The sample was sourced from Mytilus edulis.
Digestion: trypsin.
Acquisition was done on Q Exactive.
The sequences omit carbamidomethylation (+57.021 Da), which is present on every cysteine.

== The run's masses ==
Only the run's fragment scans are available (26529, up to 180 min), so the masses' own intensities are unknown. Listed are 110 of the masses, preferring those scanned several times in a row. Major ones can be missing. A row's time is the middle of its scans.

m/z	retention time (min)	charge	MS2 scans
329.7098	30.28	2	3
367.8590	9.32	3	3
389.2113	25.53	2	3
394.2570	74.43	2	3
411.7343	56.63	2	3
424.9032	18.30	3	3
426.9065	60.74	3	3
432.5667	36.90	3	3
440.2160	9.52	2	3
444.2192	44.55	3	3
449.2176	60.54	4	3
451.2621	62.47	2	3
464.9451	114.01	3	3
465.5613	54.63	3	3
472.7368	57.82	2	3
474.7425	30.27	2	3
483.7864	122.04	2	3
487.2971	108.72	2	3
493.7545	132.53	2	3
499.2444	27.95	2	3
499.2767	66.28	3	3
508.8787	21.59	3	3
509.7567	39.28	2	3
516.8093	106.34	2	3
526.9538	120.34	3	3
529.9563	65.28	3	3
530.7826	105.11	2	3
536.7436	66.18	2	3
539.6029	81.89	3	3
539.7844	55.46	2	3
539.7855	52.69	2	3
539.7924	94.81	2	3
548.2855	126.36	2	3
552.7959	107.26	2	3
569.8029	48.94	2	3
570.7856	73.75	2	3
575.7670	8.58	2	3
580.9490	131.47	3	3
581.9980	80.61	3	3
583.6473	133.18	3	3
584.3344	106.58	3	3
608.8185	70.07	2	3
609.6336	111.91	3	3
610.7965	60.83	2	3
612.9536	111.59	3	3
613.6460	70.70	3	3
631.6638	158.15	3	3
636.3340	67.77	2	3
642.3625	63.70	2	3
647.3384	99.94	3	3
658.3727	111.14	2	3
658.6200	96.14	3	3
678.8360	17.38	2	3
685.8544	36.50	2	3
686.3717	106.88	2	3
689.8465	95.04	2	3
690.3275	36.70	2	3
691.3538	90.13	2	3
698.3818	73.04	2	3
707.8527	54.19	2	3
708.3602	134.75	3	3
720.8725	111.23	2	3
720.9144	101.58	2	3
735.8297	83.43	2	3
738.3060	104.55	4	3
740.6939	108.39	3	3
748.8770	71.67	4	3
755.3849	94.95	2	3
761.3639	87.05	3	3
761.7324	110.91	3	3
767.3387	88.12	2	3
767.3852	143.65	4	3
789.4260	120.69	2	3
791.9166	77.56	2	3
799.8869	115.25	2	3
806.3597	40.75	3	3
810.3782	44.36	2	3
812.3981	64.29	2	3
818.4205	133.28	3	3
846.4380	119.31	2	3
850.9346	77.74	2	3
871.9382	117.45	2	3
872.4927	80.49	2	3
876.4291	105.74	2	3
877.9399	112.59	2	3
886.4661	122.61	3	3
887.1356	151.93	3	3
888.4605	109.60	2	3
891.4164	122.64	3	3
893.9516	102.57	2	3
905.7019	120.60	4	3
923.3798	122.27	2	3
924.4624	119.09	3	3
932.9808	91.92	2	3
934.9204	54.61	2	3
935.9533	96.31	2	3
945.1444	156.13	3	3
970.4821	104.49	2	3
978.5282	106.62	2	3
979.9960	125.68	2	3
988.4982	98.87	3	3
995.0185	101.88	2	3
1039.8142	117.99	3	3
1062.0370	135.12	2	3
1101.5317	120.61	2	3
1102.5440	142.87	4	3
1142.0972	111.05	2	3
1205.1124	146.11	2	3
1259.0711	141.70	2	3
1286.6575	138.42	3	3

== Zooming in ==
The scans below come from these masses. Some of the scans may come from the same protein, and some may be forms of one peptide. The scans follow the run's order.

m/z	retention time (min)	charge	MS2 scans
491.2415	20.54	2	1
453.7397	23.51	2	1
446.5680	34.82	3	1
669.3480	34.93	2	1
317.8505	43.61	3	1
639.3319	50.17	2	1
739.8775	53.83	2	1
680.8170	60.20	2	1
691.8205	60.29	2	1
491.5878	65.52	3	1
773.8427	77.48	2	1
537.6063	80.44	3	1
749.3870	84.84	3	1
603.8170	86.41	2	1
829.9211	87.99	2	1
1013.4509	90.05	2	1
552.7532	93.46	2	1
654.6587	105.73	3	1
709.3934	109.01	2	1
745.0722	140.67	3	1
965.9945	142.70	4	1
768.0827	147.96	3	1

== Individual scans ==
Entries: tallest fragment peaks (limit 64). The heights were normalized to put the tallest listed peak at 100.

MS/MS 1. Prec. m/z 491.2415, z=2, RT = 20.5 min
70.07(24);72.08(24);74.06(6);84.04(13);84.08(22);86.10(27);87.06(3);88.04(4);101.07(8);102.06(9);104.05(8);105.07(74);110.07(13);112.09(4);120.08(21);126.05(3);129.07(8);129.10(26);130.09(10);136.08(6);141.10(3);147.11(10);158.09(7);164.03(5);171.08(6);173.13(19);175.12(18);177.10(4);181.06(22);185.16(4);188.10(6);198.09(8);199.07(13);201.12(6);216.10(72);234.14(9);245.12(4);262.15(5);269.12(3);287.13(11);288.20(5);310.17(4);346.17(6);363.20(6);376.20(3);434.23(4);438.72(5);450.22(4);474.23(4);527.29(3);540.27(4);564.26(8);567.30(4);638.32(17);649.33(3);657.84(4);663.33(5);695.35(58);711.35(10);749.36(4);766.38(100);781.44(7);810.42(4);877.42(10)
Best match: SQAGFGATSR
ID confidence: 99%
Lower-ranked matches: nothing close
Source protein: VAV (MEDL_67046, A0A8S3VDH0)
Fragment annotation:
70.07(24) (unknown);72.08(24) (unknown);74.06(6) (imm. T);84.04(13) (imm. Q-NH3);84.08(22) (unknown);86.10(27) (unknown);87.06(3) (unknown);88.04(4) (unknown);101.07(8) (imm. Q);102.06(9) (unknown);104.05(8) (unknown);105.07(74) (unknown);110.07(13) (unknown);112.09(4) (imm. R-NH3);120.08(21) (imm. F);126.05(3) (unknown);129.07(8) (internal AG);129.10(26) (unknown);130.09(10) (unknown);136.08(6) (unknown);141.10(3) (unknown);147.11(10) (unknown);158.09(7) (y1-NH3);164.03(5) (unknown);171.08(6) (unknown);173.13(19) (unknown);175.12(18) (y1);177.10(4) (unknown);181.06(22) (unknown);185.16(4) (unknown);188.10(6) (a2);198.09(8) (b2-H2O);199.07(13) (b2-NH3);201.12(6) (unknown);216.10(72) (b2);234.14(9) (unknown);245.12(4) (y2-NH3);262.15(5) (y2);269.12(3) (b3-H2O);287.13(11) (b3);288.20(5) (unknown);310.17(4) (unknown);346.17(6) (y3-NH3);363.20(6) (y3);376.20(3) (unknown);434.23(4) (y4);438.72(5) (y9-H2O++);450.22(4) (unknown);474.23(4) (y5-NH3);527.29(3) (unknown);540.27(4) (unknown);564.26(8) (unknown);567.30(4) (unknown);638.32(17) (y6);649.33(3) (unknown);657.84(4) (unknown);663.33(5) (unknown);695.35(58) (y7);711.35(10) (unknown);749.36(4) (unknown);766.38(100) (y8);781.44(7) (unknown);810.42(4) (unknown);877.42(10) (y9-NH3)

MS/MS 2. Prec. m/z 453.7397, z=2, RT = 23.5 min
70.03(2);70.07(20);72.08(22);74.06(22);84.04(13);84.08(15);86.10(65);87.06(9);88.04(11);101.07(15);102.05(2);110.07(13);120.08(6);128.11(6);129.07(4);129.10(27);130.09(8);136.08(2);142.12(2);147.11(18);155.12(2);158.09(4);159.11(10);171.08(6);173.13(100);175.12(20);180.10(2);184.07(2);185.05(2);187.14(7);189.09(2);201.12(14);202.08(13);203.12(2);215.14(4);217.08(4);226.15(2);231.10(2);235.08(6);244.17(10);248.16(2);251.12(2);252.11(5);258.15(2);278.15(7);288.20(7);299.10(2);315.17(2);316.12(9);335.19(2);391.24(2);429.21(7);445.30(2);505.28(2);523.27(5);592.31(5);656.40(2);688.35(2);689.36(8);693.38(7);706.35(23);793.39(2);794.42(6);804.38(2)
Best match: TVNSNIMK
ID confidence: 99%
Lower-ranked matches: nothing close
Source protein: Uncharacterized protein (MEDL_62864, A0A8S3V8P7)
Fragment annotation:
70.03(2) (unknown);70.07(20) (unknown);72.08(22) (imm. V);74.06(22) (a1);84.04(13) (unknown);84.08(15) (imm. K-NH3);86.10(65) (imm. L/I);87.06(9) (imm. N);88.04(11) (unknown);101.07(15) (unknown);102.05(2) (unknown);110.07(13) (unknown);120.08(6) (unknown);128.11(6) (unknown);129.07(4) (unknown);129.10(27) (y1-H2O);130.09(8) (y1-NH3);136.08(2) (unknown);142.12(2) (unknown);147.11(18) (y1);155.12(2) (unknown);158.09(4) (unknown);159.11(10) (unknown);171.08(6) (unknown);173.13(100) (a2);175.12(20) (unknown);180.10(2) (unknown);184.07(2) (internal NS-H2O);185.05(2) (unknown);187.14(7) (unknown);189.09(2) (unknown);201.12(14) (b2);202.08(13) (internal NS);203.12(2) (unknown);215.14(4) (unknown);217.08(4) (unknown);226.15(2) (unknown);231.10(2) (unknown);235.08(6) (unknown);244.17(10) (unknown);248.16(2) (unknown);251.12(2) (unknown);252.11(5) (unknown);258.15(2) (unknown);278.15(7) (y2);288.20(7) (unknown);299.10(2) (unknown);315.17(2) (b3);316.12(9) (internal NSN);335.19(2) (unknown);391.24(2) (y3);429.21(7) (internal NSNI);445.30(2) (unknown);505.28(2) (y4);523.27(5) (unknown);592.31(5) (y5);656.40(2) (unknown);688.35(2) (y6-H2O);689.36(8) (unknown);693.38(7) (unknown);706.35(23) (y6);793.39(2) (unknown);794.42(6) (unknown);804.38(2) (unknown)

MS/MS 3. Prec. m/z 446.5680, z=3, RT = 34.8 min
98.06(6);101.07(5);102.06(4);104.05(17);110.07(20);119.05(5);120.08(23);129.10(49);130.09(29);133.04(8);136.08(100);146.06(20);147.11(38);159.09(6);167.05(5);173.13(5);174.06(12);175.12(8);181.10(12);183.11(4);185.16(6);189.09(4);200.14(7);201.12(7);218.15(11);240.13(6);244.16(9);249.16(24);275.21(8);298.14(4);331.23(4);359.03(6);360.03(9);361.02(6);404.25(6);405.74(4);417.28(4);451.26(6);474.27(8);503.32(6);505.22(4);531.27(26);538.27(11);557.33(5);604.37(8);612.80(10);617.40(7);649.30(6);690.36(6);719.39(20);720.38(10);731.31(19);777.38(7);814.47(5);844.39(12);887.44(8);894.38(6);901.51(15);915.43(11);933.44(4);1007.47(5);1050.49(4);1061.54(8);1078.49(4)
Best match: LYCSTRPELAK
ID confidence: 99%
Lower-ranked matches: nothing close
Source protein: G protein-coupled receptor kinase (MEDL_46527, A0A8S3TJX5)
Fragment annotation:
98.06(6) (unknown);101.07(5) (unknown);102.06(4) (imm. E);104.05(17) (unknown);110.07(20) (unknown);119.05(5) (unknown);120.08(23) (unknown);129.10(49) (y1-H2O);130.09(29) (y1-NH3);133.04(8) (imm. C(cam));136.08(100) (imm. Y);146.06(20) (unknown);147.11(38) (y1);159.09(6) (unknown);167.05(5) (unknown);173.13(5) (unknown);174.06(12) (unknown);175.12(8) (unknown);181.10(12) (unknown);183.11(4) (unknown);185.16(6) (unknown);189.09(4) (unknown);200.14(7) (y2-H2O);201.12(7) (y2-NH3);218.15(11) (y2);240.13(6) (unknown);244.16(9) (unknown);249.16(24) (a2);275.21(8) (unknown);298.14(4) (unknown);331.23(4) (y3);359.03(6) (unknown);360.03(9) (unknown);361.02(6) (unknown);404.25(6) (unknown);405.74(4) (unknown);417.28(4) (unknown);451.26(6) (y8++);474.27(8) (unknown);503.32(6) (unknown);505.22(4) (internal CSTR);531.27(26) (y9++);538.27(11) (unknown);557.33(5) (y5);604.37(8) (unknown);612.80(10) (y10++);617.40(7) (unknown);649.30(6) (unknown);690.36(6) (unknown);719.39(20) (unknown);720.38(10) (unknown);731.31(19) (unknown);777.38(7) (unknown);814.47(5) (y7);844.39(12) (unknown);887.44(8) (unknown);894.38(6) (unknown);901.51(15) (y8);915.43(11) (unknown);933.44(4) (unknown);1007.47(5) (b8);1050.49(4) (unknown);1061.54(8) (y9);1078.49(4) (unknown)

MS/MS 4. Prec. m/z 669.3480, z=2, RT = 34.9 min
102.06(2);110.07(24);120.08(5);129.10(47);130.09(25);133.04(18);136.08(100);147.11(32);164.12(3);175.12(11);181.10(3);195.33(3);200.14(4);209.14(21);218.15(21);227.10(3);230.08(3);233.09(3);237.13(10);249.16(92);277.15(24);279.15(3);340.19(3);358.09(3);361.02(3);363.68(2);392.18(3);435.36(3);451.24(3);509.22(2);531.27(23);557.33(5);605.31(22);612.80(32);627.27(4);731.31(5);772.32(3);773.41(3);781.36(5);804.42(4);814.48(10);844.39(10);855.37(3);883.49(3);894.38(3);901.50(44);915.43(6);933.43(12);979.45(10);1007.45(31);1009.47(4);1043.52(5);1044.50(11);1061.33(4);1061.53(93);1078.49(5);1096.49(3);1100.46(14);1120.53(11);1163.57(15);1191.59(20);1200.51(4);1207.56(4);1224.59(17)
The same neutral mass as scan 3, at another charge and at about the same time. The peaks in common include scan 3's y1, y2, y5, y7, y8, y9, y9++ and y10++.
Best match: LYCSTRPELAK
ID confidence: 99%
Lower-ranked matches: nothing close
Source protein: G protein-coupled receptor kinase (MEDL_46527, A0A8S3TJX5)
Fragment annotation:
102.06(2) (imm. E);110.07(24) (unknown);120.08(5) (unknown);129.10(47) (y1-H2O);130.09(25) (y1-NH3);133.04(18) (imm. C(cam));136.08(100) (imm. Y);147.11(32) (y1);164.12(3) (unknown);175.12(11) (unknown);181.10(3) (unknown);195.33(3) (unknown);200.14(4) (y2-H2O);209.14(21) (unknown);218.15(21) (y2);227.10(3) (internal PE);230.08(3) (unknown);233.09(3) (unknown);237.13(10) (unknown);249.16(92) (a2);277.15(24) (b2);279.15(3) (unknown);340.19(3) (internal PEL);358.09(3) (unknown);361.02(3) (unknown);363.68(2) (unknown);392.18(3) (unknown);435.36(3) (unknown);451.24(3) (unknown);509.22(2) (unknown);531.27(23) (y9++);557.33(5) (y5);605.31(22) (unknown);612.80(32) (y10++);627.27(4) (unknown);731.31(5) (unknown);772.32(3) (unknown);773.41(3) (unknown);781.36(5) (b6);804.42(4) (unknown);814.48(10) (y7);844.39(10) (unknown);855.37(3) (unknown);883.49(3) (y8-H2O);894.38(3) (unknown);901.50(44) (y8);915.43(6) (unknown);933.43(12) (unknown);979.45(10) (unknown);1007.45(31) (b8);1009.47(4) (unknown);1043.52(5) (y9-H2O);1044.50(11) (y9-NH3);1061.33(4) (unknown);1061.53(93) (y9);1078.49(5) (unknown);1096.49(3) (unknown);1100.46(14) (unknown);1120.53(11) (b9);1163.57(15) (unknown);1191.59(20) (b10);1200.51(4) (unknown);1207.56(4) (y10-NH3);1224.59(17) (y10)

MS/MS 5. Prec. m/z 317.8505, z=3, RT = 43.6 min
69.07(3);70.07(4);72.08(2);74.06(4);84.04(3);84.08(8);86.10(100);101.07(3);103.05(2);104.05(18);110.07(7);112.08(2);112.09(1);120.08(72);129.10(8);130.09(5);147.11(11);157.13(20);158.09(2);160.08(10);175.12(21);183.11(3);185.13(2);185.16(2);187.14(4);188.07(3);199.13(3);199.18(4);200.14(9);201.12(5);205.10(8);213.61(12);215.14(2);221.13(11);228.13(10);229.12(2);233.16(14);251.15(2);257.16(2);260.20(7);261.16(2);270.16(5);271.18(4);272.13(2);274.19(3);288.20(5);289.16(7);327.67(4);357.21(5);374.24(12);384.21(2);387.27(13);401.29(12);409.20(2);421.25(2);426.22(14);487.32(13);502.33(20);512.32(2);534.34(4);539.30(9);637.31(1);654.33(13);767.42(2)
Best match: AILDIHNR
ID confidence: 99%
Lower-ranked matches: nothing close
Source protein: FAM126 (MEDL_53414, A0A8S3U5U8)
Fragment annotation:
69.07(3) (unknown);70.07(4) (unknown);72.08(2) (unknown);74.06(4) (unknown);84.04(3) (unknown);84.08(8) (unknown);86.10(100) (imm. L/I);101.07(3) (unknown);103.05(2) (unknown);104.05(18) (unknown);110.07(7) (imm. H);112.08(2) (unknown);112.09(1) (imm. R-NH3);120.08(72) (unknown);129.10(8) (unknown);130.09(5) (unknown);147.11(11) (unknown);157.13(20) (a2);158.09(2) (y1-NH3);160.08(10) (unknown);175.12(21) (y1);183.11(3) (unknown);185.13(2) (b2);185.16(2) (unknown);187.14(4) (unknown);188.07(3) (unknown);199.13(3) (unknown);199.18(4) (unknown);200.14(9) (unknown);201.12(5) (internal LD-CO);205.10(8) (y3-NH3++);213.61(12) (y3++);215.14(2) (unknown);221.13(11) (unknown);228.13(10) (unknown);229.12(2) (internal LD);233.16(14) (unknown);251.15(2) (internal IH);257.16(2) (unknown);260.20(7) (unknown);261.16(2) (unknown);270.16(5) (y4++);271.18(4) (unknown);272.13(2) (y2-NH3);274.19(3) (unknown);288.20(5) (unknown);289.16(7) (y2);327.67(4) (y5++);357.21(5) (unknown);374.24(12) (unknown);384.21(2) (y6++);387.27(13) (unknown);401.29(12) (unknown);409.20(2) (y3-NH3);421.25(2) (unknown);426.22(14) (y3);487.32(13) (unknown);502.33(20) (unknown);512.32(2) (unknown);534.34(4) (unknown);539.30(9) (y4);637.31(1) (y5-NH3);654.33(13) (y5);767.42(2) (y6)

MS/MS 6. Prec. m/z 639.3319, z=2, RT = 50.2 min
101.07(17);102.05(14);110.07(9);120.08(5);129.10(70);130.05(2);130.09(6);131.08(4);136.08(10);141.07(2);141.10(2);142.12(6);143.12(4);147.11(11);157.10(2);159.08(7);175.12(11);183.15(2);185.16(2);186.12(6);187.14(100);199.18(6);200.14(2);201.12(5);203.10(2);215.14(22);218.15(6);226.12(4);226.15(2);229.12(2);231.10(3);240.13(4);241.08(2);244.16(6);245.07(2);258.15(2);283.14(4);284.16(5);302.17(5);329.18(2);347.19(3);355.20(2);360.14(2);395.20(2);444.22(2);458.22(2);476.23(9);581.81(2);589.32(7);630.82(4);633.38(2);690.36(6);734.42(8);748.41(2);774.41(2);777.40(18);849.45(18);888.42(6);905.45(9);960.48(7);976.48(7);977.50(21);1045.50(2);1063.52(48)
Best match: TISAQSTLEEAK
ID confidence: 99%
Lower-ranked matches: nothing close
Source protein: Ubiquitin carboxyl-terminal hydrolase 24 (MEDL_40921, A0A8S3TC36)
Fragment annotation:
101.07(17) (imm. Q);102.05(14) (imm. E);110.07(9) (unknown);120.08(5) (unknown);129.10(70) (y1-H2O);130.05(2) (unknown);130.09(6) (y1-NH3);131.08(4) (internal SA-CO);136.08(10) (unknown);141.07(2) (internal SA-H2O);141.10(2) (unknown);142.12(6) (unknown);143.12(4) (unknown);147.11(11) (y1);157.10(2) (unknown);159.08(7) (internal SA);175.12(11) (unknown);183.15(2) (unknown);185.16(2) (unknown);186.12(6) (unknown);187.14(100) (a2);199.18(6) (unknown);200.14(2) (y2-H2O);201.12(5) (y2-NH3);203.10(2) (unknown);215.14(22) (b2);218.15(6) (y2);226.12(4) (unknown);226.15(2) (unknown);229.12(2) (unknown);231.10(3) (unknown);240.13(4) (unknown);241.08(2) (unknown);244.16(6) (unknown);245.07(2) (unknown);258.15(2) (unknown);283.14(4) (unknown);284.16(5) (b3-H2O);302.17(5) (b3);329.18(2) (y3-H2O);347.19(3) (y3);355.20(2) (b4-H2O);360.14(2) (unknown);395.20(2) (unknown);444.22(2) (y8-H2O++);458.22(2) (y4-H2O);476.23(9) (y4);581.81(2) (unknown);589.32(7) (y5);630.82(4) (precursor-NH3++);633.38(2) (unknown);690.36(6) (y6);734.42(8) (unknown);748.41(2) (unknown);774.41(2) (unknown);777.40(18) (y7);849.45(18) (unknown);888.42(6) (y8-NH3);905.45(9) (y8);960.48(7) (unknown);976.48(7) (y9);977.50(21) (unknown);1045.50(2) (y10-H2O);1063.52(48) (y10)

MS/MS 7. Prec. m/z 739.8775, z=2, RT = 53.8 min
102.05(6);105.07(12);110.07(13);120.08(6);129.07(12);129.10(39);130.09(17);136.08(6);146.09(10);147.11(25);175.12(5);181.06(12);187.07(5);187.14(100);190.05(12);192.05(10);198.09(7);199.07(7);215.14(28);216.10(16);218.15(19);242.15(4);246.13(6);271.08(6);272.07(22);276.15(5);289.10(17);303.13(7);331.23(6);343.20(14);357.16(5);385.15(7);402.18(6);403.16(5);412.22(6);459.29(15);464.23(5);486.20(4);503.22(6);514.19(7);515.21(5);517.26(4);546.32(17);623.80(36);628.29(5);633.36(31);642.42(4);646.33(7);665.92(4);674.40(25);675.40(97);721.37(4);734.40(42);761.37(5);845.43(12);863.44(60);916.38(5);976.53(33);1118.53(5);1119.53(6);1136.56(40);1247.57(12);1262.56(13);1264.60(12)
Best match: TIQCIETSSGAIAK
ID confidence: 99%
Lower-ranked matches: nothing close
Source protein: CABIT domain-containing protein (MEDL_61815, A0A8S3V8K8)
Fragment annotation:
102.05(6) (imm. E);105.07(12) (unknown);110.07(13) (unknown);120.08(6) (unknown);129.07(12) (internal GA);129.10(39) (y1-H2O);130.09(17) (y1-NH3);136.08(6) (unknown);146.09(10) (unknown);147.11(25) (y1);175.12(5) (unknown);181.06(12) (unknown);187.07(5) (unknown);187.14(100) (a2);190.05(12) (unknown);192.05(10) (unknown);198.09(7) (internal SGA-H2O);199.07(7) (unknown);215.14(28) (b2);216.10(16) (internal SGA);218.15(19) (y2);242.15(4) (internal IQ);246.13(6) (unknown);271.08(6) (unknown);272.07(22) (unknown);276.15(5) (unknown);289.10(17) (internal QC);303.13(7) (internal SSGA);331.23(6) (y3);343.20(14) (b3);357.16(5) (unknown);385.15(7) (internal CIE-H2O);402.18(6) (internal IQC);403.16(5) (internal CIE);412.22(6) (unknown);459.29(15) (y5);464.23(5) (unknown);486.20(4) (b4-NH3);503.22(6) (b4);514.19(7) (unknown);515.21(5) (unknown);517.26(4) (unknown);546.32(17) (y6);623.80(36) (y12-H2O++);628.29(5) (unknown);633.36(31) (y7);642.42(4) (unknown);646.33(7) (unknown);665.92(4) (unknown);674.40(25) (unknown);675.40(97) (unknown);721.37(4) (unknown);734.40(42) (y8);761.37(5) (unknown);845.43(12) (y9-H2O);863.44(60) (y9);916.38(5) (unknown);976.53(33) (y10);1118.53(5) (unknown);1119.53(6) (y11-NH3);1136.56(40) (y11);1247.57(12) (unknown);1262.56(13) (unknown);1264.60(12) (unknown)

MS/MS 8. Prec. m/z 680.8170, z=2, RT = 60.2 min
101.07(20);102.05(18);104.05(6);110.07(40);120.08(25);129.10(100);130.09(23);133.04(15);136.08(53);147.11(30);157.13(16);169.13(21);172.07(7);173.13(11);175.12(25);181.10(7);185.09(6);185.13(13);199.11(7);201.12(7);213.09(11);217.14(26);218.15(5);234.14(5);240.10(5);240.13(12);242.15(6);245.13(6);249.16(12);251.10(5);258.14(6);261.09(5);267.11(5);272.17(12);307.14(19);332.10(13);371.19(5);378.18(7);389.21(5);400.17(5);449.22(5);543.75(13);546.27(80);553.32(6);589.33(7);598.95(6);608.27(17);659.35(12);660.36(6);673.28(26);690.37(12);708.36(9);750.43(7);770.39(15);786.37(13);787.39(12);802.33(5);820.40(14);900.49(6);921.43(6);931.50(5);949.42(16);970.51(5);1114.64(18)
Best match: NGCEIQIPAACK
ID confidence: 90%
Lower-ranked matches: nothing close
Source protein: CABIT domain-containing protein (MEDL_61815, A0A8S3V8K8)
Fragment annotation:
101.07(20) (imm. Q);102.05(18) (imm. E);104.05(6) (unknown);110.07(40) (unknown);120.08(25) (unknown);129.10(100) (y1-H2O);130.09(23) (y1-NH3);133.04(15) (imm. C(cam));136.08(53) (unknown);147.11(30) (y1);157.13(16) (unknown);169.13(21) (unknown);172.07(7) (b2);173.13(11) (unknown);175.12(25) (unknown);181.10(7) (unknown);185.09(6) (unknown);185.13(13) (unknown);199.11(7) (unknown);201.12(7) (unknown);213.09(11) (unknown);217.14(26) (unknown);218.15(5) (unknown);234.14(5) (unknown);240.10(5) (unknown);240.13(12) (internal PAA);242.15(6) (unknown);245.13(6) (unknown);249.16(12) (unknown);251.10(5) (unknown);258.14(6) (unknown);261.09(5) (unknown);267.11(5) (unknown);272.17(12) (unknown);307.14(19) (y2);332.10(13) (b3);371.19(5) (internal EIQ);378.18(7) (y3);389.21(5) (unknown);400.17(5) (unknown);449.22(5) (y4);543.75(13) (unknown);546.27(80) (y5);553.32(6) (unknown);589.33(7) (unknown);598.95(6) (unknown);608.27(17) (unknown);659.35(12) (y6);660.36(6) (unknown);673.28(26) (unknown);690.37(12) (unknown);708.36(9) (unknown);750.43(7) (unknown);770.39(15) (y7-NH3);786.37(13) (unknown);787.39(12) (unknown);802.33(5) (unknown);820.40(14) (unknown);900.49(6) (y8);921.43(6) (unknown);931.50(5) (unknown);949.42(16) (unknown);970.51(5) (unknown);1114.64(18) (unknown)

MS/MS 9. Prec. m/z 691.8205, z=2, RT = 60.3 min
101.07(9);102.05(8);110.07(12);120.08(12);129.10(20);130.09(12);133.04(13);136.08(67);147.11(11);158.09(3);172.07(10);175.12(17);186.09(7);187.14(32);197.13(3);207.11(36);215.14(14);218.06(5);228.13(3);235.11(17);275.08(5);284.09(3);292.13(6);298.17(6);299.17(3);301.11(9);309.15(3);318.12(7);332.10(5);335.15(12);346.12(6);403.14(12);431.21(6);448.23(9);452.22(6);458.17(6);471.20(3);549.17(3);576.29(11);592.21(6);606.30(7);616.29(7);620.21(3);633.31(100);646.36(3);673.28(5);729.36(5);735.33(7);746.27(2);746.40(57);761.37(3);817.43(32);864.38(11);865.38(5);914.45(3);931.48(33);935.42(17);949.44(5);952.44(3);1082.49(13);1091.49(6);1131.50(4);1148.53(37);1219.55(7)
Best match: YAGCNAIGQLCR
ID confidence: 99%
Lower-ranked matches: nothing close
Source protein: IPO5 (MEDL_68270, A0A8S3VRB9)
Fragment annotation:
101.07(9) (imm. Q);102.05(8) (unknown);110.07(12) (unknown);120.08(12) (unknown);129.10(20) (unknown);130.09(12) (unknown);133.04(13) (imm. C(cam));136.08(67) (imm. Y);147.11(11) (unknown);158.09(3) (y1-NH3);172.07(10) (unknown);175.12(17) (y1);186.09(7) (internal NA);187.14(32) (unknown);197.13(3) (unknown);207.11(36) (a2);215.14(14) (unknown);218.06(5) (internal GC);228.13(3) (unknown);235.11(17) (b2);275.08(5) (internal CN);284.09(3) (unknown);292.13(6) (b3);298.17(6) (unknown);299.17(3) (internal NAI);301.11(9) (unknown);309.15(3) (unknown);318.12(7) (y2-NH3);332.10(5) (internal GCN);335.15(12) (y2);346.12(6) (internal CNA);403.14(12) (internal AGCN);431.21(6) (y3-NH3);448.23(9) (y3);452.22(6) (unknown);458.17(6) (unknown);471.20(3) (unknown);549.17(3) (b5-NH3);576.29(11) (y4);592.21(6) (unknown);606.30(7) (unknown);616.29(7) (y5-NH3);620.21(3) (b6-NH3);633.31(100) (y5);646.36(3) (unknown);673.28(5) (unknown);729.36(5) (y6-NH3);735.33(7) (unknown);746.27(2) (unknown);746.40(57) (y6);761.37(3) (unknown);817.43(32) (y7);864.38(11) (unknown);865.38(5) (unknown);914.45(3) (y8-NH3);931.48(33) (y8);935.42(17) (unknown);949.44(5) (unknown);952.44(3) (unknown);1082.49(13) (unknown);1091.49(6) (y9);1131.50(4) (y10-NH3);1148.53(37) (y10);1219.55(7) (y11)

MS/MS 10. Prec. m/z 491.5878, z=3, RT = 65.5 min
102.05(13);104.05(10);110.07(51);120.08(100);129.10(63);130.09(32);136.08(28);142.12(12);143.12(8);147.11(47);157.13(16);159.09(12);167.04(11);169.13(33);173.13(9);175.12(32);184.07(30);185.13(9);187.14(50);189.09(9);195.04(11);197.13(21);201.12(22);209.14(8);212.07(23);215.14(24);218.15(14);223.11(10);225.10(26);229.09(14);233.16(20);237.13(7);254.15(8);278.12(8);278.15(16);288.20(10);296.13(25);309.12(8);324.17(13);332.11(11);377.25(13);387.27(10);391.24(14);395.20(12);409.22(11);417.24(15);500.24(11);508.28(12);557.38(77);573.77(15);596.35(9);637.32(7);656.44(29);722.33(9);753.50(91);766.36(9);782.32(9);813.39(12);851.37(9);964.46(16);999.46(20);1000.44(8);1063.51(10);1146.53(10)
Best match: LASHVLESEDIMK as its M+1 isotope
ID confidence: 99%
Lower-ranked matches: nothing close
Source protein: Uncharacterized protein (MEDL_62864, A0A8S3V8P7)
Fragment annotation:
102.05(13) (imm. E);104.05(10) (imm. M);110.07(51) (imm. H);120.08(100) (unknown);129.10(63) (y1-H2O);130.09(32) (y1-NH3);136.08(28) (unknown);142.12(12) (unknown);143.12(8) (unknown);147.11(47) (y1);157.13(16) (a2);159.09(12) (unknown);167.04(11) (unknown);169.13(33) (unknown);173.13(9) (unknown);175.12(32) (unknown);184.07(30) (unknown);185.13(9) (b2);187.14(50) (unknown);189.09(9) (unknown);195.04(11) (unknown);197.13(21) (unknown);201.12(22) (unknown);209.14(8) (unknown);212.07(23) (unknown);215.14(24) (unknown);218.15(14) (unknown);223.11(10) (unknown);225.10(26) (unknown);229.09(14) (unknown);233.16(20) (unknown);237.13(7) (unknown);254.15(8) (b3-H2O);278.12(8) (internal ASH-H2O);278.15(16) (y2);288.20(10) (unknown);296.13(25) (internal ASH);309.12(8) (unknown);324.17(13) (internal SHV);332.11(11) (internal SED);377.25(13) (unknown);387.27(10) (unknown);391.24(14) (y3);395.20(12) (internal ASHV);409.22(11) (b4);417.24(15) (unknown);500.24(11) (unknown);508.28(12) (b5);557.38(77) (unknown);573.77(15) (unknown);596.35(9) (unknown);637.32(7) (unknown);656.44(29) (unknown);722.33(9) (y6);753.50(91) (unknown);766.36(9) (unknown);782.32(9) (unknown);813.39(12) (unknown);851.37(9) (y7);964.46(16) (y8);999.46(20) (unknown);1000.44(8) (unknown);1063.51(10) (b10-H2O);1146.53(10) (unknown)

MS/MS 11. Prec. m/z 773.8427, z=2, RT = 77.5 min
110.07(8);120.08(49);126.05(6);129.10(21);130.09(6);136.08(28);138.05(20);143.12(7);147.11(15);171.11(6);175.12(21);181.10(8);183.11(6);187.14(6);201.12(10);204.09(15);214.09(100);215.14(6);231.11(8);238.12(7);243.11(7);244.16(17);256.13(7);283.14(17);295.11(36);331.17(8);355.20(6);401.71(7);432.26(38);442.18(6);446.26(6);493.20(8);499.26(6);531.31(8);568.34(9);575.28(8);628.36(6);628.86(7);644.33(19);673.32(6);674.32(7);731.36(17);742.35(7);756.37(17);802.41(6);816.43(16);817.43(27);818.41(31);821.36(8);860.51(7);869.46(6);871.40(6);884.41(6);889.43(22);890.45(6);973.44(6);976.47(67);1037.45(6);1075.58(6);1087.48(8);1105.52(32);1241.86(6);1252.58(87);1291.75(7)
Best match: FM[+15.9949]FESASSPDSGLR
ID confidence: 99%
Lower-ranked matches: nothing close
Source protein: IPO5 (MEDL_68270, A0A8S3VRB9)
Fragment annotation:
110.07(8) (unknown);120.08(49) (imm. F);126.05(6) (unknown);129.10(21) (unknown);130.09(6) (unknown);136.08(28) (unknown);138.05(20) (unknown);143.12(7) (internal GL-CO);147.11(15) (unknown);171.11(6) (internal GL);175.12(21) (y1);181.10(8) (unknown);183.11(6) (unknown);187.14(6) (unknown);201.12(10) (unknown);204.09(15) (unknown);214.09(100) (unknown);215.14(6) (unknown);231.11(8) (b2-CH4SO);238.12(7) (unknown);243.11(7) (unknown);244.16(17) (unknown);256.13(7) (unknown);283.14(17) (unknown);295.11(36) (b2);331.17(8) (unknown);355.20(6) (unknown);401.71(7) (unknown);432.26(38) (y4);442.18(6) (b3);446.26(6) (unknown);493.20(8) (unknown);499.26(6) (unknown);531.31(8) (unknown);568.34(9) (unknown);575.28(8) (unknown);628.36(6) (unknown);628.86(7) (unknown);644.33(19) (y6);673.32(6) (unknown);674.32(7) (unknown);731.36(17) (y7);742.35(7) (unknown);756.37(17) (unknown);802.41(6) (unknown);816.43(16) (unknown);817.43(27) (unknown);818.41(31) (y8);821.36(8) (unknown);860.51(7) (unknown);869.46(6) (unknown);871.40(6) (unknown);884.41(6) (unknown);889.43(22) (y9);890.45(6) (unknown);973.44(6) (unknown);976.47(67) (y10);1037.45(6) (unknown);1075.58(6) (unknown);1087.48(8) (unknown);1105.52(32) (y11);1241.86(6) (unknown);1252.58(87) (y12);1291.75(7) (unknown)

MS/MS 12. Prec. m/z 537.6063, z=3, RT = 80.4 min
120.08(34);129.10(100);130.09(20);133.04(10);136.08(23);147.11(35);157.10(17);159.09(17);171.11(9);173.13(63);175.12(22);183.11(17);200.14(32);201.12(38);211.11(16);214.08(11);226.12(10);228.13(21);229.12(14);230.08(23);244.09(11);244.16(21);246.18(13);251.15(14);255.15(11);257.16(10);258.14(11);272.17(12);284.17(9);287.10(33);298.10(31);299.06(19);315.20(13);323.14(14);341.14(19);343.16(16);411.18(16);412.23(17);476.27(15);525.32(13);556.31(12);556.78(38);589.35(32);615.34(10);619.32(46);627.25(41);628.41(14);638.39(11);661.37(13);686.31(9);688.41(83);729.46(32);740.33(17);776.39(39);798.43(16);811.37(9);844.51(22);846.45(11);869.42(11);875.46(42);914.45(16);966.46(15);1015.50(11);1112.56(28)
Best match: GVNLDPTDDKFYVK
ID confidence: 99%
Lower-ranked matches: nothing close
Source protein: G protein-coupled receptor kinase (MEDL_46527, A0A8S3TJX5)
Fragment annotation:
120.08(34) (imm. F);129.10(100) (a2);130.09(20) (y1-NH3);133.04(10) (unknown);136.08(23) (imm. Y);147.11(35) (y1);157.10(17) (b2);159.09(17) (unknown);171.11(9) (unknown);173.13(63) (unknown);175.12(22) (unknown);183.11(17) (unknown);200.14(32) (unknown);201.12(38) (unknown);211.11(16) (unknown);214.08(11) (unknown);226.12(10) (unknown);228.13(21) (unknown);229.12(14) (unknown);230.08(23) (unknown);244.09(11) (unknown);244.16(21) (unknown);246.18(13) (y2);251.15(14) (unknown);255.15(11) (unknown);257.16(10) (unknown);258.14(11) (unknown);272.17(12) (unknown);284.17(9) (unknown);287.10(33) (unknown);298.10(31) (unknown);299.06(19) (unknown);315.20(13) (unknown);323.14(14) (unknown);341.14(19) (unknown);343.16(16) (internal NLD);411.18(16) (unknown);412.23(17) (unknown);476.27(15) (unknown);525.32(13) (unknown);556.31(12) (y4);556.78(38) (y9++);589.35(32) (unknown);615.34(10) (unknown);619.32(46) (unknown);627.25(41) (unknown);628.41(14) (unknown);638.39(11) (unknown);661.37(13) (unknown);686.31(9) (unknown);688.41(83) (unknown);729.46(32) (unknown);740.33(17) (unknown);776.39(39) (unknown);798.43(16) (unknown);811.37(9) (unknown);844.51(22) (unknown);846.45(11) (unknown);869.42(11) (unknown);875.46(42) (unknown);914.45(16) (y7);966.46(15) (unknown);1015.50(11) (y8);1112.56(28) (y9)
Probable co-eluting peptide: SLVDQAFAPK (2+), giving b2 201.12, y2 244.16, y3 315.20, y6 661.37, y7 776.39, y8 875.46

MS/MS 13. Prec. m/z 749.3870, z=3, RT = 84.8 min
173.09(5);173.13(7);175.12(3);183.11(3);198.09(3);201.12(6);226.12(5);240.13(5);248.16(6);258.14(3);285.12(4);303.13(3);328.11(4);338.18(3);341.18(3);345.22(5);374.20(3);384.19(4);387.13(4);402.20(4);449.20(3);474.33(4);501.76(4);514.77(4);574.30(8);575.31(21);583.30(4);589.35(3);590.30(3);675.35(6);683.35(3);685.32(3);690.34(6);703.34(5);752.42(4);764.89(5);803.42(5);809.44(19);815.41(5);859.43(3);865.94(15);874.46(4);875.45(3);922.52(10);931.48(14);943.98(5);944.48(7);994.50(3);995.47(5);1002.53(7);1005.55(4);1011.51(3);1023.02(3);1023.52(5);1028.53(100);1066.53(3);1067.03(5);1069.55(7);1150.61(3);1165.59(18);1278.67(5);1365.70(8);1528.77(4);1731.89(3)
Best match: not identified
Part of the spectrum fits: TAEQM[+15.9949]LGYDLITK (2+), giving b2 173.09, y2 248.16, y4 474.33, y6 752.42, y7 809.44, y8 922.52, y9 1069.55

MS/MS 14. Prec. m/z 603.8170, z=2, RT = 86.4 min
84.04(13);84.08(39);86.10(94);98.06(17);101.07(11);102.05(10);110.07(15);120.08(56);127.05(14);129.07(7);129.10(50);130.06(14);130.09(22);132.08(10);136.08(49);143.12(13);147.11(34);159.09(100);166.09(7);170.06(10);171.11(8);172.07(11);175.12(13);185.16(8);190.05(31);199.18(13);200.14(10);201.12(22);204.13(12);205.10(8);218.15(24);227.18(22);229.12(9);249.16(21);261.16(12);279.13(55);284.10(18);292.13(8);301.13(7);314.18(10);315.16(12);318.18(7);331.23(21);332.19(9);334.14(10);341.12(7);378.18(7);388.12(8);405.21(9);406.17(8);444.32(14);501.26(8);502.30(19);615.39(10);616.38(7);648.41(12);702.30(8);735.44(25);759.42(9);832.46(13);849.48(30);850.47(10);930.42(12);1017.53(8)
Best match: GNWNSGFILAK
ID confidence: 99%
Lower-ranked matches: nothing close
Source protein: VAV (MEDL_67046, A0A8S3VDH0)
Fragment annotation:
84.04(13) (unknown);84.08(39) (imm. K-NH3);86.10(94) (imm. L/I);98.06(17) (unknown);101.07(11) (unknown);102.05(10) (unknown);110.07(15) (unknown);120.08(56) (imm. F);127.05(14) (unknown);129.07(7) (unknown);129.10(50) (y1-H2O);130.06(14) (unknown);130.09(22) (y1-NH3);132.08(10) (unknown);136.08(49) (unknown);143.12(13) (unknown);147.11(34) (y1);159.09(100) (imm. W);166.09(7) (unknown);170.06(10) (unknown);171.11(8) (unknown);172.07(11) (b2);175.12(13) (unknown);185.16(8) (unknown);190.05(31) (unknown);199.18(13) (internal IL-CO);200.14(10) (y2-H2O);201.12(22) (y2-NH3);204.13(12) (unknown);205.10(8) (internal GF);218.15(24) (y2);227.18(22) (internal IL);229.12(9) (unknown);249.16(21) (unknown);261.16(12) (internal FI);279.13(55) (unknown);284.10(18) (unknown);292.13(8) (internal SGF);301.13(7) (internal NW);314.18(10) (unknown);315.16(12) (unknown);318.18(7) (internal GFI);331.23(21) (y3);332.19(9) (unknown);334.14(10) (unknown);341.12(7) (b3-NH3);378.18(7) (unknown);388.12(8) (unknown);405.21(9) (unknown);406.17(8) (internal NSGF);444.32(14) (y4);501.26(8) (unknown);502.30(19) (unknown);615.39(10) (unknown);616.38(7) (unknown);648.41(12) (y6);702.30(8) (unknown);735.44(25) (y7);759.42(9) (unknown);832.46(13) (y8-NH3);849.48(30) (y8);850.47(10) (unknown);930.42(12) (unknown);1017.53(8) (unknown)

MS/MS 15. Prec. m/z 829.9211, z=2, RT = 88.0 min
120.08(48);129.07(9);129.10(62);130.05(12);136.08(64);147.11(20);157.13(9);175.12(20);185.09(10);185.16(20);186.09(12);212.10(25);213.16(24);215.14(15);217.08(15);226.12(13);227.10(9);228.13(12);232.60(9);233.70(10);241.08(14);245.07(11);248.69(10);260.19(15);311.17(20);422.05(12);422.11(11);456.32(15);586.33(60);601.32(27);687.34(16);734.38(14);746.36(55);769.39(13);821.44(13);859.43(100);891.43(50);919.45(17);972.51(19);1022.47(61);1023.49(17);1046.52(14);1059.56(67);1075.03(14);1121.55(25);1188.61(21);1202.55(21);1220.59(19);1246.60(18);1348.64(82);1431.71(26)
Best match: no peptide assigned

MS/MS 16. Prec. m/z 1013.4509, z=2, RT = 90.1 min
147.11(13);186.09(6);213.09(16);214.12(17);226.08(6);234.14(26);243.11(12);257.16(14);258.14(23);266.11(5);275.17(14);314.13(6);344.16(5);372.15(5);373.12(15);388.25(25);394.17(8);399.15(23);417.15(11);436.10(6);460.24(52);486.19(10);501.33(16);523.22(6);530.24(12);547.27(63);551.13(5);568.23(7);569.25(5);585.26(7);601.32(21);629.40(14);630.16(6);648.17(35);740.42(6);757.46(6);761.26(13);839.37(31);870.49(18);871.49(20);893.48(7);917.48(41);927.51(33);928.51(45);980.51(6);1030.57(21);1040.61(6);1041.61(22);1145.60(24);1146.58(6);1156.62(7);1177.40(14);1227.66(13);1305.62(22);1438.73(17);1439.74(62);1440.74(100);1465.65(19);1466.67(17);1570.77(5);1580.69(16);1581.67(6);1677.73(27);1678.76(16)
Best match: FSNPDCCDICQQLLQK
ID confidence: 90%
Lower-ranked matches: nothing close
Source protein: G protein-coupled receptor kinase (MEDL_46527, A0A8S3TJX5)
Fragment annotation:
147.11(13) (y1);186.09(6) (unknown);213.09(16) (unknown);214.12(17) (unknown);226.08(6) (unknown);234.14(26) (unknown);243.11(12) (unknown);257.16(14) (y2-H2O);258.14(23) (y2-NH3);266.11(5) (unknown);275.17(14) (y2);314.13(6) (unknown);344.16(5) (unknown);372.15(5) (unknown);373.12(15) (internal PDC);388.25(25) (y3);394.17(8) (unknown);399.15(23) (unknown);417.15(11) (internal CQQ);436.10(6) (internal DCC);460.24(52) (unknown);486.19(10) (unknown);501.33(16) (y4);523.22(6) (unknown);530.24(12) (internal ICQQ);547.27(63) (unknown);551.13(5) (unknown);568.23(7) (unknown);569.25(5) (unknown);585.26(7) (unknown);601.32(21) (unknown);629.40(14) (y5);630.16(6) (unknown);648.17(35) (internal PDCCD);740.42(6) (y6-NH3);757.46(6) (y6);761.26(13) (internal PDCCDI);839.37(31) (y13++);870.49(18) (unknown);871.49(20) (unknown);893.48(7) (unknown);917.48(41) (y7);927.51(33) (unknown);928.51(45) (unknown);980.51(6) (unknown);1030.57(21) (y8);1040.61(6) (unknown);1041.61(22) (unknown);1145.60(24) (y9);1146.58(6) (unknown);1156.62(7) (unknown);1177.40(14) (unknown);1227.66(13) (unknown);1305.62(22) (y10);1438.73(17) (unknown);1439.74(62) (unknown);1440.74(100) (unknown);1465.65(19) (y11);1466.67(17) (unknown);1570.77(5) (unknown);1580.69(16) (y12);1581.67(6) (unknown);1677.73(27) (y13);1678.76(16) (unknown)
Probable co-eluting peptide: VNAGNEPDADIGPLISPESK (2+), giving b2 214.12, y2 234.14, y4 460.24, y5 547.27, b6 585.26, y8 870.49, y9 927.51, y14 1438.73

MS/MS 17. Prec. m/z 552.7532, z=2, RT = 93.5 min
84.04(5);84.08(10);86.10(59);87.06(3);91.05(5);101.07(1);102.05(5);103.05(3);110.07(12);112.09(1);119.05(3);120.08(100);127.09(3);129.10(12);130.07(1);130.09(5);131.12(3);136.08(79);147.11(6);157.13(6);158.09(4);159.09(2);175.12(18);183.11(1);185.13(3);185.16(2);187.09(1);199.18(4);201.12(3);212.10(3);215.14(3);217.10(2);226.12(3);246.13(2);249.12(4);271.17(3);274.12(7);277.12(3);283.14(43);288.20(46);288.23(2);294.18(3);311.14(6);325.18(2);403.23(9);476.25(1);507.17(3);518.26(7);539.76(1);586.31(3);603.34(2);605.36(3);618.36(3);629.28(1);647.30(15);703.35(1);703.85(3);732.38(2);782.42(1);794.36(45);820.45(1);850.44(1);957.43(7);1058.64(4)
Best match: FYFEDDIR
ID confidence: 99%
Lower-ranked matches: nothing close
Source protein: IPO5 (MEDL_68270, A0A8S3VRB9)
Fragment annotation:
84.04(5) (imm. E-H2O);84.08(10) (unknown);86.10(59) (imm. L/I);87.06(3) (unknown);91.05(5) (unknown);101.07(1) (unknown);102.05(5) (imm. E);103.05(3) (unknown);110.07(12) (unknown);112.09(1) (imm. R-NH3);119.05(3) (unknown);120.08(100) (imm. F);127.09(3) (unknown);129.10(12) (unknown);130.07(1) (unknown);130.09(5) (unknown);131.12(3) (unknown);136.08(79) (imm. Y);147.11(6) (unknown);157.13(6) (unknown);158.09(4) (y1-NH3);159.09(2) (unknown);175.12(18) (y1);183.11(1) (unknown);185.13(3) (unknown);185.16(2) (unknown);187.09(1) (unknown);199.18(4) (unknown);201.12(3) (unknown);212.10(3) (unknown);215.14(3) (unknown);217.10(2) (unknown);226.12(3) (unknown);246.13(2) (unknown);249.12(4) (internal FE-CO);271.17(3) (y2-NH3);274.12(7) (unknown);277.12(3) (internal FE);283.14(43) (a2);288.20(46) (y2);288.23(2) (unknown);294.18(3) (unknown);311.14(6) (b2);325.18(2) (unknown);403.23(9) (y3);476.25(1) (unknown);507.17(3) (internal FEDD);518.26(7) (y4);539.76(1) (unknown);586.31(3) (unknown);603.34(2) (unknown);605.36(3) (unknown);618.36(3) (unknown);629.28(1) (unknown);647.30(15) (y5);703.35(1) (unknown);703.85(3) (unknown);732.38(2) (unknown);782.42(1) (unknown);794.36(45) (y6);820.45(1) (unknown);850.44(1) (unknown);957.43(7) (y7);1058.64(4) (unknown)

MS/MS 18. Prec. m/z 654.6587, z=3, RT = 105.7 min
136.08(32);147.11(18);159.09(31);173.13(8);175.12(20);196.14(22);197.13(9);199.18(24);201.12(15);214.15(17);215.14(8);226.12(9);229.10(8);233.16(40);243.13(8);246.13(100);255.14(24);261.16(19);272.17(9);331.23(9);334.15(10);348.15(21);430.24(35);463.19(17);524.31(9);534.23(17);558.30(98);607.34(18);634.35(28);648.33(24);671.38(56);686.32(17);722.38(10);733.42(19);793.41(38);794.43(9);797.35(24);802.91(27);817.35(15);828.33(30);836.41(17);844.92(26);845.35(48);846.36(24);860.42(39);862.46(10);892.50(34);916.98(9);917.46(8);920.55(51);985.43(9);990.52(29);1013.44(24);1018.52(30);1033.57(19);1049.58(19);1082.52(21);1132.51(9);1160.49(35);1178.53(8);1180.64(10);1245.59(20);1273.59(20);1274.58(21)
Best match: CLADRDNPQVWFEAIK
ID confidence: 90%
Lower-ranked matches: nothing close
Source protein: IPO5 (MEDL_68270, A0A8S3VRB9)
Fragment annotation:
136.08(32) (unknown);147.11(18) (y1);159.09(31) (imm. W);173.13(8) (unknown);175.12(20) (unknown);196.14(22) (unknown);197.13(9) (unknown);199.18(24) (unknown);201.12(15) (unknown);214.15(17) (unknown);215.14(8) (unknown);226.12(9) (unknown);229.10(8) (unknown);233.16(40) (unknown);243.13(8) (unknown);246.13(100) (a2);255.14(24) (unknown);261.16(19) (unknown);272.17(9) (unknown);331.23(9) (y3);334.15(10) (unknown);348.15(21) (internal FEA);430.24(35) (unknown);463.19(17) (b8-NH3++);524.31(9) (unknown);534.23(17) (internal WFEA);558.30(98) (unknown);607.34(18) (y5);634.35(28) (unknown);648.33(24) (unknown);671.38(56) (unknown);686.32(17) (unknown);722.38(10) (unknown);733.42(19) (unknown);793.41(38) (y6);794.43(9) (unknown);797.35(24) (unknown);802.91(27) (unknown);817.35(15) (unknown);828.33(30) (b7-NH3);836.41(17) (y14-NH3++);844.92(26) (y14++);845.35(48) (b7);846.36(24) (unknown);860.42(39) (unknown);862.46(10) (unknown);892.50(34) (y7);916.98(9) (unknown);917.46(8) (unknown);920.55(51) (unknown);985.43(9) (unknown);990.52(29) (unknown);1013.44(24) (unknown);1018.52(30) (unknown);1033.57(19) (unknown);1049.58(19) (unknown);1082.52(21) (unknown);1132.51(9) (unknown);1160.49(35) (unknown);1178.53(8) (unknown);1180.64(10) (unknown);1245.59(20) (unknown);1273.59(20) (unknown);1274.58(21) (unknown)

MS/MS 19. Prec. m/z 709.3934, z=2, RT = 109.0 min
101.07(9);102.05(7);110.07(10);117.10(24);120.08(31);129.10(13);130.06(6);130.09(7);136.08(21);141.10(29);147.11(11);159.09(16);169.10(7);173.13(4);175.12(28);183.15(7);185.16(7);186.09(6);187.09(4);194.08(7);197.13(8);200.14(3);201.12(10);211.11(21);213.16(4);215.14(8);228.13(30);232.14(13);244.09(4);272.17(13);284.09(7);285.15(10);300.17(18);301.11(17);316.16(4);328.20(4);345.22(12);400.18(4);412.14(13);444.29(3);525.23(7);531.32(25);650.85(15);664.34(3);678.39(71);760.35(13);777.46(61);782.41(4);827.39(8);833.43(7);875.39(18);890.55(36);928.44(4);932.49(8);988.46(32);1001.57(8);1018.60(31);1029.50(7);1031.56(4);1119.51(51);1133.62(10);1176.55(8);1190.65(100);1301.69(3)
Best match: VQGDQLVFSVIGR
ID confidence: 99%
Lower-ranked matches: nothing close
Source protein: CABIT domain-containing protein (MEDL_61815, A0A8S3V8K8)
Fragment annotation:
101.07(9) (imm. Q);102.05(7) (unknown);110.07(10) (unknown);117.10(24) (unknown);120.08(31) (imm. F);129.10(13) (unknown);130.06(6) (unknown);130.09(7) (unknown);136.08(21) (unknown);141.10(29) (unknown);147.11(11) (unknown);159.09(16) (unknown);169.10(7) (unknown);173.13(4) (unknown);175.12(28) (y1);183.15(7) (unknown);185.16(7) (internal LV-CO);186.09(6) (internal QG);187.09(4) (unknown);194.08(7) (unknown);197.13(8) (unknown);200.14(3) (a2);201.12(10) (unknown);211.11(21) (b2-NH3);213.16(4) (internal LV);215.14(8) (unknown);228.13(30) (b2);232.14(13) (y2);244.09(4) (internal DQ);272.17(13) (unknown);284.09(7) (unknown);285.15(10) (b3);300.17(18) (unknown);301.11(17) (internal QGD);316.16(4) (unknown);328.20(4) (y3-NH3);345.22(12) (y3);400.18(4) (b4);412.14(13) (unknown);444.29(3) (y4);525.23(7) (unknown);531.32(25) (y5);650.85(15) (y12-H2O++);664.34(3) (unknown);678.39(71) (y6);760.35(13) (unknown);777.46(61) (y7);782.41(4) (unknown);827.39(8) (unknown);833.43(7) (unknown);875.39(18) (unknown);890.55(36) (y8);928.44(4) (unknown);932.49(8) (unknown);988.46(32) (unknown);1001.57(8) (y9-NH3);1018.60(31) (y9);1029.50(7) (unknown);1031.56(4) (unknown);1119.51(51) (unknown);1133.62(10) (y10);1176.55(8) (unknown);1190.65(100) (y11);1301.69(3) (y12-NH3)

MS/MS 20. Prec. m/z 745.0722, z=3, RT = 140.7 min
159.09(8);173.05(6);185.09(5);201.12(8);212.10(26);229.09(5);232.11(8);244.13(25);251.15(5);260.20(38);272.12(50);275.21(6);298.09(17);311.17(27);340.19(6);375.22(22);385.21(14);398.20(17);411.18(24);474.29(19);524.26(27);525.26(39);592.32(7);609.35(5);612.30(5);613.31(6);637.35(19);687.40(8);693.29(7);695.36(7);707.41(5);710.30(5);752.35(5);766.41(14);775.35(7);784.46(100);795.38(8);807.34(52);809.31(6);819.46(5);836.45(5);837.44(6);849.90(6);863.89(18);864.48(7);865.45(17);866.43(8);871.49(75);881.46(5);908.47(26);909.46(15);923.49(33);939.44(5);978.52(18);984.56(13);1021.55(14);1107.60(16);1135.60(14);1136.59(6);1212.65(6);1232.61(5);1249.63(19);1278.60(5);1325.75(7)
Best match: DGVLICHLLNNLSPNVVDLK
ID confidence: 99%
Lower-ranked matches: nothing close
Source protein: VAV (MEDL_67046, A0A8S3VDH0)
Fragment annotation:
159.09(8) (unknown);173.05(6) (b2);185.09(5) (internal SP);201.12(8) (internal LS);212.10(26) (internal PN);229.09(5) (internal NN);232.11(8) (unknown);244.13(25) (a3);251.15(5) (internal HL);260.20(38) (y2);272.12(50) (b3);275.21(6) (unknown);298.09(17) (internal CH);311.17(27) (internal PNV);340.19(6) (unknown);375.22(22) (y3);385.21(14) (b4);398.20(17) (b7++);411.18(24) (internal ICH);474.29(19) (y4);524.26(27) (internal LICH);525.26(39) (internal PNVVD);592.32(7) (unknown);609.35(5) (unknown);612.30(5) (unknown);613.31(6) (unknown);637.35(19) (unknown);687.40(8) (y6);693.29(7) (unknown);695.36(7) (unknown);707.41(5) (unknown);710.30(5) (unknown);752.35(5) (unknown);766.41(14) (unknown);775.35(7) (unknown);784.46(100) (y7);795.38(8) (b7);807.34(52) (unknown);809.31(6) (unknown);819.46(5) (unknown);836.45(5) (unknown);837.44(6) (unknown);849.90(6) (unknown);863.89(18) (unknown);864.48(7) (unknown);865.45(17) (unknown);866.43(8) (unknown);871.49(75) (y8);881.46(5) (unknown);908.47(26) (b8);909.46(15) (unknown);923.49(33) (unknown);939.44(5) (unknown);978.52(18) (b18-H2O++);984.56(13) (y9);1021.55(14) (b9);1107.60(16) (a10);1135.60(14) (b10);1136.59(6) (unknown);1212.65(6) (y11);1232.61(5) (b11-NH3);1249.63(19) (b11);1278.60(5) (unknown);1325.75(7) (y12)

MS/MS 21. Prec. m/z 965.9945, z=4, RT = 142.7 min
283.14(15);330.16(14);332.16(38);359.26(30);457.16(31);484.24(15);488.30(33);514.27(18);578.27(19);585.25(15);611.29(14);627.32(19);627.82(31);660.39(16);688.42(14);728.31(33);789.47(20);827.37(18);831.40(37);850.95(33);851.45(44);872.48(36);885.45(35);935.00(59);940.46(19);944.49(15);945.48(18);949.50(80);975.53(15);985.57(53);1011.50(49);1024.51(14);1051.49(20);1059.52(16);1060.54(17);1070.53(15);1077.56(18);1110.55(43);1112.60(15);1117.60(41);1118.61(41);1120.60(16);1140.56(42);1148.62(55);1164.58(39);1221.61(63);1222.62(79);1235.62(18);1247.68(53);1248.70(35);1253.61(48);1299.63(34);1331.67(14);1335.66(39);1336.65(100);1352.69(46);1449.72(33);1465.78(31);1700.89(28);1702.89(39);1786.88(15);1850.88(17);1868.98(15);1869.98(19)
Best match: none found

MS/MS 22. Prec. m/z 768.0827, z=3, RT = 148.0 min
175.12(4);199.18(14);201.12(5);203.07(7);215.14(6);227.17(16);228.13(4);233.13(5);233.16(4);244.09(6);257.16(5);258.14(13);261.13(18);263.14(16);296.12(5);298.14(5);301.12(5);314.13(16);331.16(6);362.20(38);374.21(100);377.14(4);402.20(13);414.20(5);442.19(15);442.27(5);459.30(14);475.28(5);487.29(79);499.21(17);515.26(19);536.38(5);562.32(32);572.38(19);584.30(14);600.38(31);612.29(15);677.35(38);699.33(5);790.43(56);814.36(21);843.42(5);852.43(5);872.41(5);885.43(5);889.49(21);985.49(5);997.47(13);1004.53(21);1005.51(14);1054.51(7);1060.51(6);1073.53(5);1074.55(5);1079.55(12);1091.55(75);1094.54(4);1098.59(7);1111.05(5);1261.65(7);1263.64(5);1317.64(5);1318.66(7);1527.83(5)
Best match: LLM[+15.9949]LIPTDQGISDVLDSISQK
ID confidence: 90%
Lower-ranked matches: nothing close
Source protein: Ubiquitin carboxyl-terminal hydrolase 24 (MEDL_40921, A0A8S3TC36)
Fragment annotation:
175.12(4) (unknown);199.18(14) (a2);201.12(5) (internal IS);203.07(7) (internal SD);215.14(6) (unknown);227.17(16) (b2);228.13(4) (unknown);233.13(5) (internal LM[+15.9949]-CO);233.16(4) (unknown);244.09(6) (internal DQ);257.16(5) (y2-H2O);258.14(13) (y2-NH3);261.13(18) (internal LM[+15.9949]);263.14(16) (unknown);296.12(5) (internal PTD-H2O);298.14(5) (unknown);301.12(5) (internal DQG);314.13(16) (internal PTD);331.16(6) (unknown);362.20(38) (y3);374.21(100) (b3);377.14(4) (unknown);402.20(13) (unknown);414.20(5) (unknown);442.19(15) (internal PTDQ);442.27(5) (unknown);459.30(14) (a4);475.28(5) (unknown);487.29(79) (b4);499.21(17) (internal PTDQG);515.26(19) (unknown);536.38(5) (b5-CH4SO);562.32(32) (y5);572.38(19) (a5);584.30(14) (unknown);600.38(31) (b5);612.29(15) (internal PTDQGI);677.35(38) (y6);699.33(5) (unknown);790.43(56) (y7);814.36(21) (unknown);843.42(5) (y16-NH3++);852.43(5) (unknown);872.41(5) (unknown);885.43(5) (unknown);889.49(21) (y8);985.49(5) (unknown);997.47(13) (unknown);1004.53(21) (y9);1005.51(14) (unknown);1054.51(7) (unknown);1060.51(6) (unknown);1073.53(5) (y10-H2O);1074.55(5) (unknown);1079.55(12) (unknown);1091.55(75) (y10);1094.54(4) (unknown);1098.59(7) (b10);1111.05(5) (unknown);1261.65(7) (y12);1263.64(5) (unknown);1317.64(5) (unknown);1318.66(7) (unknown);1527.83(5) (unknown)

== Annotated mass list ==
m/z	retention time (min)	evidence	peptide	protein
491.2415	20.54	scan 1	SQAGFGATSR	VAV (A0A8S3VDH0)
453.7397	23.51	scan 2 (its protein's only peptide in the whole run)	TVNSNIMK	Uncharacterized protein (A0A8S3V8P7) (rests on one peptide)
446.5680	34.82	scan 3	LYCSTRPELAK	G protein-coupled receptor kinase (A0A8S3TJX5)
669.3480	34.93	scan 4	LYCSTRPELAK	G protein-coupled receptor kinase (A0A8S3TJX5)
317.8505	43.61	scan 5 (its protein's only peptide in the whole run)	AILDIHNR	FAM126 (A0A8S3U5U8) (rests on one peptide)
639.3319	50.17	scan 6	TISAQSTLEEAK	Ubiquitin carboxyl-terminal hydrolase 24 (A0A8S3TC36)
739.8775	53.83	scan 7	TIQCIETSSGAIAK	CABIT domain-containing protein (A0A8S3V8K8)
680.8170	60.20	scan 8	NGCEIQIPAACK	CABIT domain-containing protein (A0A8S3V8K8)
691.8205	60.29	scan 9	YAGCNAIGQLCR	IPO5 (A0A8S3VRB9)
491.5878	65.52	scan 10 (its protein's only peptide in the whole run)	LASHVLESEDIMK as its M+1 isotope	Uncharacterized protein (A0A8S3V8P7) (rests on one peptide)
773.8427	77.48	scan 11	FM[+15.9949]FESASSPDSGLR	IPO5 (A0A8S3VRB9)
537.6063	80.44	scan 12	GVNLDPTDDKFYVK	G protein-coupled receptor kinase (A0A8S3TJX5)
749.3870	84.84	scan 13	no label	-
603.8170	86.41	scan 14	GNWNSGFILAK	VAV (A0A8S3VDH0)
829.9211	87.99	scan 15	no label	-
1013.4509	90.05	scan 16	FSNPDCCDICQQLLQK	G protein-coupled receptor kinase (A0A8S3TJX5)
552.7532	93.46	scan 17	FYFEDDIR	IPO5 (A0A8S3VRB9)
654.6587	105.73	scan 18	CLADRDNPQVWFEAIK	IPO5 (A0A8S3VRB9)
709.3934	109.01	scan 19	VQGDQLVFSVIGR	CABIT domain-containing protein (A0A8S3V8K8)
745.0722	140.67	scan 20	DGVLICHLLNNLSPNVVDLK	VAV (A0A8S3VDH0)
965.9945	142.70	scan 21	no label	-
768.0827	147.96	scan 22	LLM[+15.9949]LIPTDQGISDVLDSISQK	Ubiquitin carboxyl-terminal hydrolase 24 (A0A8S3TC36)

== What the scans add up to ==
- Scans 1, 14 and 20: 3 peptides of VAV (MEDL_67046, A0A8S3VDH0). These scans cover residues 40-59, 492-502 and 824-833 of its 897 residues.
- Scans 2 and 10: 2 peptides of Uncharacterized protein (MEDL_62864, A0A8S3V8P7). These scans cover residues 54-66 and 83-90 of its 325 residues.
- Scans 3, 4, 12 and 16: 3 peptides of G protein-coupled receptor kinase (MEDL_46527, A0A8S3TJX5). These scans cover residues 23-33, 411-426 and 488-501 of its 571 residues.
- Scans 6 and 22: 2 peptides of Ubiquitin carboxyl-terminal hydrolase 24 (MEDL_40921, A0A8S3TC36). These scans cover residues 728-748 and 2785-2796 of its 2850 residues.
- Scans 7, 8 and 19: 3 peptides of CABIT domain-containing protein (MEDL_61815, A0A8S3V8K8). These scans cover residues 132-145, 169-180 and 294-306 of its 557 residues.
- Scans 9, 11, 17 and 18: 4 peptides of IPO5 (MEDL_68270, A0A8S3VRB9). These scans cover residues 132-145, 177-192, 414-425 and 710-717 of its 1093 residues.